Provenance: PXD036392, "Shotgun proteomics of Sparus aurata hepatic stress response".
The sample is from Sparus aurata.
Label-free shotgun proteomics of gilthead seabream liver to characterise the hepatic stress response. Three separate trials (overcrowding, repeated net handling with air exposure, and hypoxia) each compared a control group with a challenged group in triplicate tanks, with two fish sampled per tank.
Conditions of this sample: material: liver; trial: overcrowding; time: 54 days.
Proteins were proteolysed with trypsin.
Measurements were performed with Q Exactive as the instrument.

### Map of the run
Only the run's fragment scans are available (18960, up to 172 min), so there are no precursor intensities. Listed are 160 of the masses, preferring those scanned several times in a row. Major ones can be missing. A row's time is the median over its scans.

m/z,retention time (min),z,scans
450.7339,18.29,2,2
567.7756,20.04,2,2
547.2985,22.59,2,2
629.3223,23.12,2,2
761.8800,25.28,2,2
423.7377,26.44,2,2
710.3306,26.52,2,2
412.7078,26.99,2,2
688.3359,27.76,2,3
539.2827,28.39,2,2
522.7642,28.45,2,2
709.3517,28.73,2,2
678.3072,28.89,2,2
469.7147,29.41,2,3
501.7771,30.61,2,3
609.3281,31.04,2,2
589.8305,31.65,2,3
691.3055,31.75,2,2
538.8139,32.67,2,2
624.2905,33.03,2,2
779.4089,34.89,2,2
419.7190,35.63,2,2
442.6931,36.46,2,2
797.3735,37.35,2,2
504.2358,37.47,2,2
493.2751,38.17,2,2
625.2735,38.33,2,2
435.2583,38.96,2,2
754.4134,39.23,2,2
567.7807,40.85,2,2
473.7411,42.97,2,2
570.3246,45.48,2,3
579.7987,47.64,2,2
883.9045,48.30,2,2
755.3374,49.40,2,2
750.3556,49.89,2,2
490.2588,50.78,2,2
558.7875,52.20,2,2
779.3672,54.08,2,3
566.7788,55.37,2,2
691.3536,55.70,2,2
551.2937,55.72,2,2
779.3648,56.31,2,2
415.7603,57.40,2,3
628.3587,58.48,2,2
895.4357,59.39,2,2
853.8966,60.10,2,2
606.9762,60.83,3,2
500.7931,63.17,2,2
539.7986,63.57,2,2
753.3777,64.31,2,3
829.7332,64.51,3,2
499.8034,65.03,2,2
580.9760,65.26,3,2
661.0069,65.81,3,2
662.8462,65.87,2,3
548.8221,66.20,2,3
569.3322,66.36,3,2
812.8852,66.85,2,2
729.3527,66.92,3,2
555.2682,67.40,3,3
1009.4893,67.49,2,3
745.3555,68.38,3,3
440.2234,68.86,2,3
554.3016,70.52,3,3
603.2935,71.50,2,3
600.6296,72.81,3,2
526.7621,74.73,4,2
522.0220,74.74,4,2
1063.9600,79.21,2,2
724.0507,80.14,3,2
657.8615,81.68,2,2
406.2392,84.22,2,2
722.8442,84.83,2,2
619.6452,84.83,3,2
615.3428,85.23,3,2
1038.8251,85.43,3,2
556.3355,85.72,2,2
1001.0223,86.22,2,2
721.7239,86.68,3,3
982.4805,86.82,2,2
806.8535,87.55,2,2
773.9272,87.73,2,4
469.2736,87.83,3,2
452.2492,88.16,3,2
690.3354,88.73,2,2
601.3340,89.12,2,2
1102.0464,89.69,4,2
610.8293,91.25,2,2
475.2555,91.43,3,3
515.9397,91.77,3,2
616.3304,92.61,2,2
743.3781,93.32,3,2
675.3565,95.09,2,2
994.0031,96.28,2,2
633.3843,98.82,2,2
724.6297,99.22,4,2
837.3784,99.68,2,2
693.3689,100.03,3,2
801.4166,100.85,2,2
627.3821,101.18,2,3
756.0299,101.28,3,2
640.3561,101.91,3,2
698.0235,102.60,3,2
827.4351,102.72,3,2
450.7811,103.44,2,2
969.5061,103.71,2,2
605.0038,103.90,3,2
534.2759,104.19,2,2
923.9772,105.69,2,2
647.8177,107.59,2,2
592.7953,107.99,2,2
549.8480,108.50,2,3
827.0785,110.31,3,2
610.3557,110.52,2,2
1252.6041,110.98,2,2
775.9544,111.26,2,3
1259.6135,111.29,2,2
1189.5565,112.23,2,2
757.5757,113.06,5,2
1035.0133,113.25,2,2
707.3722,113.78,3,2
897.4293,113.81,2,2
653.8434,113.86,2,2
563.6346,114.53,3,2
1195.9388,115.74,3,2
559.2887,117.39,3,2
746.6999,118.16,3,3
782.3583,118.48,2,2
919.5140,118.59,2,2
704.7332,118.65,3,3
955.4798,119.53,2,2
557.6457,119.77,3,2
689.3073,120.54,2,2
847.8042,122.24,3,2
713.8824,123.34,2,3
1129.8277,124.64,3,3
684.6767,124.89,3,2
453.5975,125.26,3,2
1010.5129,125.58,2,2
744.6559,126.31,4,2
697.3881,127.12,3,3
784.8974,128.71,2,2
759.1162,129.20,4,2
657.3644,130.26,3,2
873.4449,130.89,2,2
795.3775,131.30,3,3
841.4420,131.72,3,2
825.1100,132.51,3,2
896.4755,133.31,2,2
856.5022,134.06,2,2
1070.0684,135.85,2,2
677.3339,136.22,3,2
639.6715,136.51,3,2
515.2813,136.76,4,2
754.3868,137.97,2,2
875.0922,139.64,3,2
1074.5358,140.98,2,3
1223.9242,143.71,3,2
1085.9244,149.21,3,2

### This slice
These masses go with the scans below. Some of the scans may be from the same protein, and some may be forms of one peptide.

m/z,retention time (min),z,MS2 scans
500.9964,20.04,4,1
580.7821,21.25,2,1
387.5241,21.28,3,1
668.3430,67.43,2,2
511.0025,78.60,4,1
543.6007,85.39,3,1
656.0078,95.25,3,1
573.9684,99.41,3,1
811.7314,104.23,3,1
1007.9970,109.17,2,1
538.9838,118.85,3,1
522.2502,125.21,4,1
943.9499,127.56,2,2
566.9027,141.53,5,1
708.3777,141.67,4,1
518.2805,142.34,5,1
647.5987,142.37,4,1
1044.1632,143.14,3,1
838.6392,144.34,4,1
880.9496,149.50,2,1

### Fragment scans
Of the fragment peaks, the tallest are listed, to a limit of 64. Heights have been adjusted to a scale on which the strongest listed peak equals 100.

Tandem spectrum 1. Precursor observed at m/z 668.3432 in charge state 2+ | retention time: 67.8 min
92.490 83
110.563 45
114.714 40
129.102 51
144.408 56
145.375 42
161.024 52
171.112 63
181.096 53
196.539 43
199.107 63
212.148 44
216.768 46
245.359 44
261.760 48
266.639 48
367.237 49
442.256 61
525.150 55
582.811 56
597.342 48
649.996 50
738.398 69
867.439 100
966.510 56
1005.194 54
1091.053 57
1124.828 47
Peak labels: 738.40 -> y(6); 867.44 -> y(7) +E; 966.51 -> y(8) +V; 582.81 -> y(10)++ +PT; 129.10 -> y(1)-H2O
What it could be:
1. GNPTVEVDLYTK, 90%

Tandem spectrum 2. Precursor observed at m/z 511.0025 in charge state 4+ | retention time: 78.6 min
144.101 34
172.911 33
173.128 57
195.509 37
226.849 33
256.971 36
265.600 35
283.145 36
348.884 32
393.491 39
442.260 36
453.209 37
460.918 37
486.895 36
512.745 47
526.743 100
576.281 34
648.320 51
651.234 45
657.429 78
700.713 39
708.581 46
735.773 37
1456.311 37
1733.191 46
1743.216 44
Peak labels: 648.32 -> y(6); 453.21 -> b(8)++; 526.74 -> b(9)++ +F; 576.28 -> b(10)++ +V
What it could be:
1. KFDDGRADFVLEDGTLDK, 60%

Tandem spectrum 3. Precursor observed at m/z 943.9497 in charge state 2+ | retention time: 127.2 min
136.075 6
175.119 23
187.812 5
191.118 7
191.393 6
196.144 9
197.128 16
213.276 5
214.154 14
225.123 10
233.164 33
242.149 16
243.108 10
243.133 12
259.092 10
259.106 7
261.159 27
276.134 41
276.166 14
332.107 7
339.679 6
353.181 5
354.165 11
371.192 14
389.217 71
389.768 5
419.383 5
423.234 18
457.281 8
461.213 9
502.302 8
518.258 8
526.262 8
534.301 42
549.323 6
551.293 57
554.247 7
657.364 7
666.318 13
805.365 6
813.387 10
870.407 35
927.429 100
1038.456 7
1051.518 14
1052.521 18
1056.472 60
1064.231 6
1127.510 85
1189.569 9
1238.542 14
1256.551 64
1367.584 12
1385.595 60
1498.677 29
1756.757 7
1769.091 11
Peak labels: 175.12 -> y(1) +R; 276.17 -> y(2) +T; 423.23 -> y(3) +F; 551.29 -> y(4) +Q; 666.32 -> y(5) +D; 813.39 -> y(6) +F; 870.41 -> y(7) +G; 927.43 -> y(8) +G; 1056.47 -> y(9) +E; 1127.51 -> y(10) +A; 1256.55 -> y(11) +E; 1385.60 -> y(12) +E; 1498.68 -> y(13) +L; 261.16 -> b(2) +LF; 389.22 -> b(3) +Q; 502.30 -> b(4) +L; 1038.46 -> y(9)-H2O; 1238.54 -> y(11)-H2O; 1367.58 -> y(12)-H2O; 805.37 -> y(14)-NH3++; 233.16 -> a(2); 214.15 -> internal QL-CO; 225.12 -> internal LE-H2O; 242.15 -> internal QL; 243.13 -> internal LE; 259.09 -> internal EE; 276.13 -> internal FQ; 353.18 -> internal QLE-H2O; 371.19 -> internal QLE; 518.26 -> internal FQLE
What it could be:
1. LFQLEEAEGGFDQFTR, 99%

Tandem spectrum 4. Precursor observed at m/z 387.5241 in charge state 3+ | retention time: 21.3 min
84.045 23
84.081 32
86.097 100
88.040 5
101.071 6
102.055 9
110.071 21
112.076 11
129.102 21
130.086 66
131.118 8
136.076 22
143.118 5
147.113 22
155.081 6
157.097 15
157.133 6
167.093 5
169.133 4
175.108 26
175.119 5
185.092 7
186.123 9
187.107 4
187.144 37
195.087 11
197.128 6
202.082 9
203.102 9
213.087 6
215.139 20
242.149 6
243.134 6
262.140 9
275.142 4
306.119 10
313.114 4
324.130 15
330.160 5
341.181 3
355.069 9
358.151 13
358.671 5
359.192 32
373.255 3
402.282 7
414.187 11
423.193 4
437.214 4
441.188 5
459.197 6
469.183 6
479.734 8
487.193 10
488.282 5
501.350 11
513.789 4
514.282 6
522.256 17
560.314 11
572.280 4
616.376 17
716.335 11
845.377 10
Peak labels: 147.11 -> y(1) +K; 262.14 -> y(2) +D; 359.19 -> y(3) +P; 522.26 -> y(4) +Y; 330.16 -> y(5)++ +H; 716.34 -> y(6) +G; 358.67 -> y(6)++; 845.38 -> y(7) +E; 423.19 -> y(7)++; 479.73 -> y(8)++ +L; 203.10 -> b(2) +TT; 129.10 -> y(1)-H2O; 130.09 -> y(1)-NH3; 341.18 -> y(3)-H2O; 414.19 -> y(7)-H2O++; 185.09 -> b(2)-H2O; 175.11 -> a(2); 167.09 -> internal GH-CO; 187.14 -> internal TL-CO; 195.09 -> internal GH; 197.13 -> internal TL-H2O; 213.09 -> internal PD; 215.14 -> internal TL; 243.13 -> internal LE; 306.12 -> internal EGH-H2O; 324.13 -> internal EGH; 358.15 -> internal GHY; 437.21 -> internal LEGH; 487.19 -> internal EGHY; 84.05 -> immonium E-H2O; 84.08 -> immonium K-NH3; 86.10 -> immonium L/I; 88.04 -> immonium D; 102.06 -> immonium E; 110.07 -> immonium H; 136.08 -> immonium Y
What it could be:
1. TTLEGHYPDK, 99%

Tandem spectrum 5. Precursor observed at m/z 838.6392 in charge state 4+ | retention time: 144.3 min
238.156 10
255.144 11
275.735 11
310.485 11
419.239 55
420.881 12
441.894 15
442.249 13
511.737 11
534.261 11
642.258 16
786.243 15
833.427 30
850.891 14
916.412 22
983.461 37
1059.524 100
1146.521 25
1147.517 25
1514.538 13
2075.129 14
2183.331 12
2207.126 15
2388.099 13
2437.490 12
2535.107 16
Peak labels: 419.24 -> y(3) +FPR; 534.26 -> y(4) +D; 833.43 -> y(6) +WL; 1059.52 -> y(8) +PE; 850.89 -> y(14)++; 916.41 -> y(15)++ +M; 983.46 -> b(10); 1146.52 -> b(11) +Y; 255.14 -> y(2)-NH3; 1147.52 -> b(11) iso1
What it could be:
1. LLTHSMGGEGYLNFMGNEFGHPEWLDFPR, 90%

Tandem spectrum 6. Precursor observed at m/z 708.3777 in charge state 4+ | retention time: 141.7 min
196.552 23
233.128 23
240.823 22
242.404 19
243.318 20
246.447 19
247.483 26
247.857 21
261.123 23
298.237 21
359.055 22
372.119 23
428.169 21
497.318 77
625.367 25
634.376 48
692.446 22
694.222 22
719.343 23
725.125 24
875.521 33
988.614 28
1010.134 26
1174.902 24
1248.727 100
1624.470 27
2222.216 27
Peak labels: 497.32 -> y(4); 634.38 -> y(5) +H; 875.52 -> y(7) +QI; 988.61 -> y(8) +I; 1248.73 -> y(10) +PY
What it could be:
1. SVIYDWVHWDPALPYIQIHPRPK, 60%

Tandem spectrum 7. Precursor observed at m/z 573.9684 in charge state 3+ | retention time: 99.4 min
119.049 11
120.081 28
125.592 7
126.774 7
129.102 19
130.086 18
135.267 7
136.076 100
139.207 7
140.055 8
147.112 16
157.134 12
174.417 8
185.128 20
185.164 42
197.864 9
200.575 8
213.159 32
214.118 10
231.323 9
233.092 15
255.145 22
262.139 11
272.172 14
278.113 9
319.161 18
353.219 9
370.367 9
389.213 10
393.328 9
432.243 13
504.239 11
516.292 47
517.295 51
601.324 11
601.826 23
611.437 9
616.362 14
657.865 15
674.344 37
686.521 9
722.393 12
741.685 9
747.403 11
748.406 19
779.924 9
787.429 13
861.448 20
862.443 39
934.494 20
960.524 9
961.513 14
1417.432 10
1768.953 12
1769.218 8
Peak labels: 147.11 -> y(1) +K; 262.14 -> y(2) +D; 319.16 -> y(3) +G; 432.24 -> y(4) +L; 601.32 -> y(10)++; 657.87 -> y(11)++ +L; 278.11 -> b(2) +YN; 129.10 -> y(1)-H2O; 130.09 -> y(1)-NH3; 136.08 -> immonium Y
What it could be:
1. YNQLLRIEEELGDK, 99%

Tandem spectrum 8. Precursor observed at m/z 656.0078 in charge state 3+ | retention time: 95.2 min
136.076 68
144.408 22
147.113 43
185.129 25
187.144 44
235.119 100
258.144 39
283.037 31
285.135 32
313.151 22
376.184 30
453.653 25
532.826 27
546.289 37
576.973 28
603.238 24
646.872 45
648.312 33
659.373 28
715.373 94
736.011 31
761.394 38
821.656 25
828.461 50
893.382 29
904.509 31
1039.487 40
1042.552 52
Peak labels: 147.11 -> y(1) +K; 648.31 -> y(5); 761.39 -> y(6) +I; 1039.49 -> y(8) +DY; 715.37 -> b(6); 828.46 -> b(7) +L; 1042.55 -> b(9) +VD; 187.14 -> a(2); 136.08 -> immonium Y
What it could be:
1. TLTRQDLVDYINSHYK, 90%

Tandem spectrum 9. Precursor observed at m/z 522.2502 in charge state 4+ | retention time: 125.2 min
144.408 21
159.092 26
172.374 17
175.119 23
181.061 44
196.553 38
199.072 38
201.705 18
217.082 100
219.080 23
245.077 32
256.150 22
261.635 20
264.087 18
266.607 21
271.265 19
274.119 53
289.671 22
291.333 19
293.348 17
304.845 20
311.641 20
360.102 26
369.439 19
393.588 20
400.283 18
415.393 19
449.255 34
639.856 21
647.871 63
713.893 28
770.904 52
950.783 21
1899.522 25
Peak labels: 175.12 -> y(1) +R; 449.26 -> y(7)++; 647.87 -> y(11)++; 770.90 -> y(13)++ +DM; 245.08 -> b(2) +DE; 360.10 -> b(3) +D; 217.08 -> a(2); 159.09 -> immonium W
What it could be:
1. DEDWDMGNIIHTLTNRR, 90%

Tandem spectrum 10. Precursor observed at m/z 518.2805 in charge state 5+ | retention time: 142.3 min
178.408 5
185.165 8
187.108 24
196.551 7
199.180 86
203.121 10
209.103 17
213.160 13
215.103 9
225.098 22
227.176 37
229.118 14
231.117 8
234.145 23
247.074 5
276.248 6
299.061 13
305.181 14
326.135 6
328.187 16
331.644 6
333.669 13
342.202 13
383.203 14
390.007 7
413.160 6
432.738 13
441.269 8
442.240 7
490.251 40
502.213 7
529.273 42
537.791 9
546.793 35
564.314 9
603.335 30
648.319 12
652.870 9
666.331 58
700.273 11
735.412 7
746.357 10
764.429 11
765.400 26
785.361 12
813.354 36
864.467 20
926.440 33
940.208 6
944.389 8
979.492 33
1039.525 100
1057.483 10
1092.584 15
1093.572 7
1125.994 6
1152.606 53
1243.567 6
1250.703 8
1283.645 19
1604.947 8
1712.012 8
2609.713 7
Peak labels: 234.15 -> y(2) +SK; 305.18 -> y(3) +A; 442.24 -> y(4) +H; 529.27 -> y(5) +S; 666.33 -> y(6) +H; 333.67 -> y(6)++; 765.40 -> y(7) +V; 383.20 -> y(7)++; 864.47 -> y(8) +V; 432.74 -> y(8)++; 979.49 -> y(9) +D; 490.25 -> y(9)++; 1092.58 -> y(10) +L; 546.79 -> y(10)++; 603.34 -> y(11)++ +L; 652.87 -> y(12)++ +V; 227.18 -> b(2) +LL; 764.43 -> b(7); 1039.53 -> b(10) +SMG; 1152.61 -> b(11) +I; 1283.65 -> b(12) +M; 648.32 -> y(6)-H2O; 537.79 -> y(10)-H2O++; 199.18 -> a(2); 185.17 -> internal VL-CO; 187.11 -> internal DV-CO; 203.12 -> internal MV-CO; 209.10 -> internal AH; 213.16 -> internal VL; 215.10 -> internal DV; 225.10 -> internal HS; 229.12 -> internal ID; 231.12 -> internal MV; 328.19 -> internal LDV; 342.20 -> internal LID; 413.16 -> internal HSMG; 441.27 -> internal VLLD
What it could be:
1. LLIDTAHSMGIMVLLDVVHSHASK, 99%

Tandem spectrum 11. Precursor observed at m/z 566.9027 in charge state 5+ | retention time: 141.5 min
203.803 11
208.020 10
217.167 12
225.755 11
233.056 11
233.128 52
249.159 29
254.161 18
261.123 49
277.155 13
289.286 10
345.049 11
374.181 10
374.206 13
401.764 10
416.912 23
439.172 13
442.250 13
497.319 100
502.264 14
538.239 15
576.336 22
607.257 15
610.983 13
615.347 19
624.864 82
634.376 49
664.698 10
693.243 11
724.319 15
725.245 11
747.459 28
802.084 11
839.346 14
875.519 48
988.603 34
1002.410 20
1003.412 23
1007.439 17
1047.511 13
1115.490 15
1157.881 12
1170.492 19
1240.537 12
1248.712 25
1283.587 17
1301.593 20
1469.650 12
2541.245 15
Peak labels: 497.32 -> y(4); 634.38 -> y(5) +H; 747.46 -> y(6) +I; 875.52 -> y(7) +Q; 988.60 -> y(8) +I; 576.34 -> y(9)++ +Y; 1248.71 -> y(10) +P; 624.86 -> y(10)++; 416.91 -> y(10)+++; 1301.59 -> b(10); 1283.59 -> b(10)-H2O; 233.13 -> internal PY-CO; 249.16 -> internal IY-CO; 254.16 -> internal PR; 261.12 -> internal PY; 277.16 -> internal IY; 374.21 -> internal LPY; 439.17 -> internal HWD; 502.26 -> internal PYIQ; 538.24 -> internal DWVH; 615.35 -> internal PYIQI
What it could be:
1. SVIYDWVHWDPALPYIQIHPRPK, 90%

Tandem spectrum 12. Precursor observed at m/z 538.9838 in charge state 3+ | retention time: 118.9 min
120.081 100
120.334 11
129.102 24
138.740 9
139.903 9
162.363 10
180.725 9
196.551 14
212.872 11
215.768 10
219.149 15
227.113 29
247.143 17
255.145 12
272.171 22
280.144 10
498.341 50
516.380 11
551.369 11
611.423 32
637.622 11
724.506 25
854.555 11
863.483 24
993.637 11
Peak labels: 272.17 -> y(2) +PR; 498.34 -> y(4) +LL; 611.42 -> y(5) +I; 724.51 -> y(6) +L; 255.15 -> y(2)-NH3; 280.14 -> b(5)-NH3++; 120.08 -> immonium F
What it could be:
1. KDFGKWELILLPR, 90%

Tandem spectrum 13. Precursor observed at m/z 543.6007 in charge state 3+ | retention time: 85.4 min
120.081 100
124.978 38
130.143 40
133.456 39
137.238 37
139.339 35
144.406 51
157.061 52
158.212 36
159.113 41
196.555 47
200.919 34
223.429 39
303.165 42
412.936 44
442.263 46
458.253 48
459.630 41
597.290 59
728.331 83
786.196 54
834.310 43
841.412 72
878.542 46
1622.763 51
Peak labels: 597.29 -> y(5); 728.33 -> y(6) +M; 841.41 -> y(7) +I; 157.06 -> b(2)-H2O
What it could be:
1. SSAAGIDSVIMGMPHR, 60%

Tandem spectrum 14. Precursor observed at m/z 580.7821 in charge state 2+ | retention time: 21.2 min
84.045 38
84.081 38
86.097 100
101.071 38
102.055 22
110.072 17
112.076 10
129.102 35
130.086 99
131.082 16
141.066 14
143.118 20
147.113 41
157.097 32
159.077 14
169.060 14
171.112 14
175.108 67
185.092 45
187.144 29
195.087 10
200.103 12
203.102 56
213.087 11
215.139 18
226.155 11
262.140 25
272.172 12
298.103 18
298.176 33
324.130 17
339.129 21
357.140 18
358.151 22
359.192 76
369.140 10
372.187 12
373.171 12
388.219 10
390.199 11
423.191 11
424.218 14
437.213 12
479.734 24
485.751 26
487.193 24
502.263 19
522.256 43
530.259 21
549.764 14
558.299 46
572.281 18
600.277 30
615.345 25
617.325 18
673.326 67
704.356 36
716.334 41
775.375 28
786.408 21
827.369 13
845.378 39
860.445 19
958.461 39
Same neutral mass as scan 4, at another charge and at about the same time. Shared peaks include that scan's y(1), y(2), y(3), y(4), y(6), y(7), y(7)++ and y(8)++.
Peak labels: 147.11 -> y(1) +K; 262.14 -> y(2) +D; 359.19 -> y(3) +P; 522.26 -> y(4) +Y; 716.33 -> y(6) +GH; 845.38 -> y(7) +E; 423.19 -> y(7)++; 958.46 -> y(8) +L; 479.73 -> y(8)++; 530.26 -> y(9)++ +T; 203.10 -> b(2) +TT; 129.10 -> y(1)-H2O; 130.09 -> y(1)-NH3; 827.37 -> y(7)-H2O; 185.09 -> b(2)-H2O; 298.18 -> b(3)-H2O; 175.11 -> a(2); 187.14 -> internal TL-CO; 195.09 -> internal GH; 213.09 -> internal PD; 215.14 -> internal TL; 324.13 -> internal EGH; 358.15 -> internal GHY; 437.21 -> internal LEGH; 487.19 -> internal EGHY; 84.05 -> immonium E-H2O; 84.08 -> immonium K-NH3; 86.10 -> immonium L/I; 102.06 -> immonium E; 110.07 -> immonium H
What it could be:
1. TTLEGHYPDK, 99%

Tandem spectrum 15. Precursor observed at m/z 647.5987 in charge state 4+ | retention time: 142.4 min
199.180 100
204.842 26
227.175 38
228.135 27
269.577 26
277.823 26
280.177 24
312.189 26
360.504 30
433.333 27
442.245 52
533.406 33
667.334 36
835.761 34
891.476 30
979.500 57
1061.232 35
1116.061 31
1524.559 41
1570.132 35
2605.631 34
Same neutral mass as scan 10, in a different charge state and at about the same time. The peaks in common include that scan's b(2), y(4) and y(9).
Peak labels: 442.25 -> y(4); 979.50 -> y(9); 227.18 -> b(2) +LL; 1116.06 -> y(21)-NH3++; 199.18 -> a(2)
What it could be:
1. LLIDTAHSMGIMVLLDVVHSHASK, 60%

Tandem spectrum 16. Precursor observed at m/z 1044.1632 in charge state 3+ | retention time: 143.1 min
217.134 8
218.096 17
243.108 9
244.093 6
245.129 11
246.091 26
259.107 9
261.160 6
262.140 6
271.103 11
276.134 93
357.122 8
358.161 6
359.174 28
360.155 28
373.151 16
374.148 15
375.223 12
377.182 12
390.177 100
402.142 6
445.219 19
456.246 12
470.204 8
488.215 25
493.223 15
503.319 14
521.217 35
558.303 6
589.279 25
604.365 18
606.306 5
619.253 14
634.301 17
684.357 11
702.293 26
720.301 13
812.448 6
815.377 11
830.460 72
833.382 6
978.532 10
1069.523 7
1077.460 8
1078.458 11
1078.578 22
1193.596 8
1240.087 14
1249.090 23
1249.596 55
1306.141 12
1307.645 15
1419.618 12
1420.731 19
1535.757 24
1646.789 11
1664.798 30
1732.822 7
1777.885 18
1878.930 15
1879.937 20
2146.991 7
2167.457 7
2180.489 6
Peak labels: 262.14 -> y(2) +DK; 375.22 -> y(3) +L; 503.32 -> y(4) +K; 604.37 -> y(5) +T; 830.46 -> y(7) +PE; 1078.58 -> y(9) +TF; 1193.60 -> y(10) +D; 1307.65 -> y(11) +N; 1420.73 -> y(12) +L; 1535.76 -> y(13) +D; 1664.80 -> y(14) +E; 1777.89 -> y(15) +I; 1878.93 -> y(16) +T; 1069.52 -> y(18)++ +QM; 1249.09 -> y(21)++ +PFD; 276.13 -> b(2) +FQ; 390.18 -> b(3) +N; 521.22 -> b(4) +M; 634.30 -> b(5) +I; 812.45 -> y(7)-H2O; 1646.79 -> y(14)-H2O; 1240.09 -> y(21)-H2O++; 259.11 -> b(2)-NH3; 373.15 -> b(3)-NH3; 493.22 -> a(4); 606.31 -> a(5); 217.13 -> internal PF-CO; 218.10 -> internal NM-CO; 243.11 -> internal QN; 244.09 -> internal DQ; 245.13 -> internal PF; 246.09 -> internal NM; 358.16 -> internal IED; 359.17 -> internal NMI; 360.16 -> internal PFD; 374.15 -> internal QNM; 456.25 -> internal PETK; 488.22 -> internal PFDQ; 619.25 -> internal PFDQM; 684.36 -> internal PETKLD; 720.30 -> internal PFDQMT; 1249.60 -> y(21)++ iso1; 1879.94 -> y(16) iso1
What it could be:
1. FQNMIPFDQMTIEDLNDTFPETKLDK, 99%

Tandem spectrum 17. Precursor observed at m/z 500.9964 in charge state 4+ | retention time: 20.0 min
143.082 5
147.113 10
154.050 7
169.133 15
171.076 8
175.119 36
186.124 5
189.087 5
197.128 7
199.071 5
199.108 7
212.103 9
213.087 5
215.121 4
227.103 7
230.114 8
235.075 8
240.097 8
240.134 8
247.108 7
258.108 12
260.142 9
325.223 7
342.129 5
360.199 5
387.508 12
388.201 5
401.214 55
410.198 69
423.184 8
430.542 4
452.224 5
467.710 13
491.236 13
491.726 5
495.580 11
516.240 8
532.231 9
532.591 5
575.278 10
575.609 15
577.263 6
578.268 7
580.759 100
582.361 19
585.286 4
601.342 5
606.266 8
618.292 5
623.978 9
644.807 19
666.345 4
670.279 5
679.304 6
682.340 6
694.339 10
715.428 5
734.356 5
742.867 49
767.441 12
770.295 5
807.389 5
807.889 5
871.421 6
Peak labels: 175.12 -> y(1) +R; 360.20 -> y(3) +AN; 491.24 -> y(4) +M; 606.27 -> y(5) +D; 410.20 -> y(7)++ +GR; 467.71 -> y(8)++ +D; 532.23 -> y(9)++ +E; 580.76 -> y(10)++ +P; 387.51 -> y(10)+++; 644.81 -> y(11)++ +K; 694.34 -> y(12)++ +V; 742.87 -> y(13)++ +P; 495.58 -> y(13)+++; 807.39 -> y(14)++ +E; 871.42 -> y(15)++ +Q; 623.98 -> y(16)+++ +K; 260.14 -> b(2) +MK; 388.20 -> b(3) +Q; 734.36 -> y(13)-NH3++; 169.13 -> internal PV-CO; 197.13 -> internal PV; 199.11 -> internal EP-CO; 227.10 -> internal EP; 230.11 -> internal QE-CO; 240.10 -> internal QE-H2O; 258.11 -> internal QE; 325.22 -> internal PVK; 342.13 -> internal PED; 666.35 -> internal PVKPED; 670.28 -> internal PEDGRD; 807.89 -> y(14)++ iso1
What it could be:
1. MKQEPVKPEDGRDMANR, 99%

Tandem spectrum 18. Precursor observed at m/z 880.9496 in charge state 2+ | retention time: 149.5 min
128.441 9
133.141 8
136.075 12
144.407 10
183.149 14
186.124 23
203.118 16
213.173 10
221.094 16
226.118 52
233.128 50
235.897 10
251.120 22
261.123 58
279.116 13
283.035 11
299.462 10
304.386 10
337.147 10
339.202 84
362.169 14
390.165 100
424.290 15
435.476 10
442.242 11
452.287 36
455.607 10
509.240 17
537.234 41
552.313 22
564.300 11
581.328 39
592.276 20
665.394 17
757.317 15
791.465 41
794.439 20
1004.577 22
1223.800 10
Peak labels: 221.09 -> y(2) +MA; 757.32 -> y(6); 552.31 -> b(5); 665.39 -> b(6) +L; 794.44 -> b(7) +E; 1004.58 -> b(9) +PI; 186.12 -> a(2); 136.08 -> immonium Y
What it could be:
1. NVPQLLEPIPYEFMA, 90%

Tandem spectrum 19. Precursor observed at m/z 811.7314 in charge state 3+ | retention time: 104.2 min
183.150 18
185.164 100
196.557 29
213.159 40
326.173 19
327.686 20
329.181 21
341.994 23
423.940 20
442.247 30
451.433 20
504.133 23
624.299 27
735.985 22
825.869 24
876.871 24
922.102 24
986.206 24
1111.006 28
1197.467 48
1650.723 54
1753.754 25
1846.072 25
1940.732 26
Peak labels: 624.30 -> y(5); 1650.72 -> y(13); 825.87 -> y(13)++; 1111.01 -> y(19)++; 213.16 -> b(2) +VI; 185.16 -> a(2)
What it could be:
1. VIAEGVITPHEYEEEIAQYDK, 60%

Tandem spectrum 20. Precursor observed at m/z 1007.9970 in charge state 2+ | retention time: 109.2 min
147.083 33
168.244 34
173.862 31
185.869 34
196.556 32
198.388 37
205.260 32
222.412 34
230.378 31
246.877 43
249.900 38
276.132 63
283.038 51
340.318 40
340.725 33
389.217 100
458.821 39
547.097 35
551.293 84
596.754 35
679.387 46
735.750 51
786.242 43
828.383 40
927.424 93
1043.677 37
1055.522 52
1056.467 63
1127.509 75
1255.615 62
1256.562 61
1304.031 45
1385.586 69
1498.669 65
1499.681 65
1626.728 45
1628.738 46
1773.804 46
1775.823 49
Compared with scan 3, this peptide measures about 128.09 Da heavier. The peaks in common include that scan's y(4), y(8), y(9), y(10), y(12) and y(13).
Peak labels: 551.29 -> y(4); 927.42 -> y(8); 1056.47 -> y(9) +E; 1127.51 -> y(10) +A; 1385.59 -> y(12) +EE; 1498.67 -> y(13) +L; 1626.73 -> y(14) +Q; 1773.80 -> y(15) +F; 389.22 -> internal LFQ; 1499.68 -> y(13) iso1
What it could be:
1. KLFQLEEAEGGFDQFTR, 99%

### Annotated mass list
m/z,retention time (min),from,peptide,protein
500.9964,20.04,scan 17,MKQEPVKPEDGRDMANR,"Ras homolog gene family, member Ab (A0A671YL65)"
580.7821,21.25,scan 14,TTLEGHYPDK,C11orf54
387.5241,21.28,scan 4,TTLEGHYPDK,C11orf54
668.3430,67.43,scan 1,GNPTVEVDLYTK,ENO1
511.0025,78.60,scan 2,KFDDGRADFVLEDGTLDK (uncertain),"Protein disulfide-isomerase (A0A671XF93), if the peptide is right"
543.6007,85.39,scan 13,SSAAGIDSVIMGMPHR (uncertain),"a variant or close relative of ogdh, if the peptide is right"
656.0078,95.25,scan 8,TLTRQDLVDYINSHYK,UQCRC1
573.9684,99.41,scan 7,YNQLLRIEEELGDK,ENO1
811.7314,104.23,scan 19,VIAEGVITPHEYEEEIAQYDK (uncertain),"ogdh, if the peptide is right"
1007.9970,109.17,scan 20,KLFQLEEAEGGFDQFTR,GBE1
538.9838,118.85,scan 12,KDFGKWELILLPR,GBE1
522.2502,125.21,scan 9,DEDWDMGNIIHTLTNRR,GBE1
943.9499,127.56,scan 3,LFQLEEAEGGFDQFTR,GBE1
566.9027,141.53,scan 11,SVIYDWVHWDPALPYIQIHPRPK,GBE1
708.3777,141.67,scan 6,SVIYDWVHWDPALPYIQIHPRPK (uncertain),"GBE1, if the peptide is right"
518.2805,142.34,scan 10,LLIDTAHSMGIMVLLDVVHSHASK,GBE1
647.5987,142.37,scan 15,LLIDTAHSMGIMVLLDVVHSHASK (uncertain),"GBE1, if the peptide is right"
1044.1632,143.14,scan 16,FQNMIPFDQMTIEDLNDTFPETKLDK,"ATP synthase subunit d, mitochondrial (A0A671TY78)"
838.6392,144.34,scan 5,LLTHSMGGEGYLNFMGNEFGHPEWLDFPR,GBE1
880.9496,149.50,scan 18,NVPQLLEPIPYEFMA,RPL21

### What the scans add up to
- Scans 1 and 7: 2 peptides of phosphopyruvate hydratase (ENO1, A0A671TRG5). These scans cover residues 16-27 and 407-420 of its 435 residues.
- Scans 3, 5, 9, 10, 11, 12 and 20: 7 peptides of 1,4-alpha-glucan branching enzyme (GBE1, A0A671V463). These scans cover residues 40-56, 102-114, 155-177, 256-279, 437-453 and 510-538 of its 689 residues. Scans 6 and 15 may belong here too.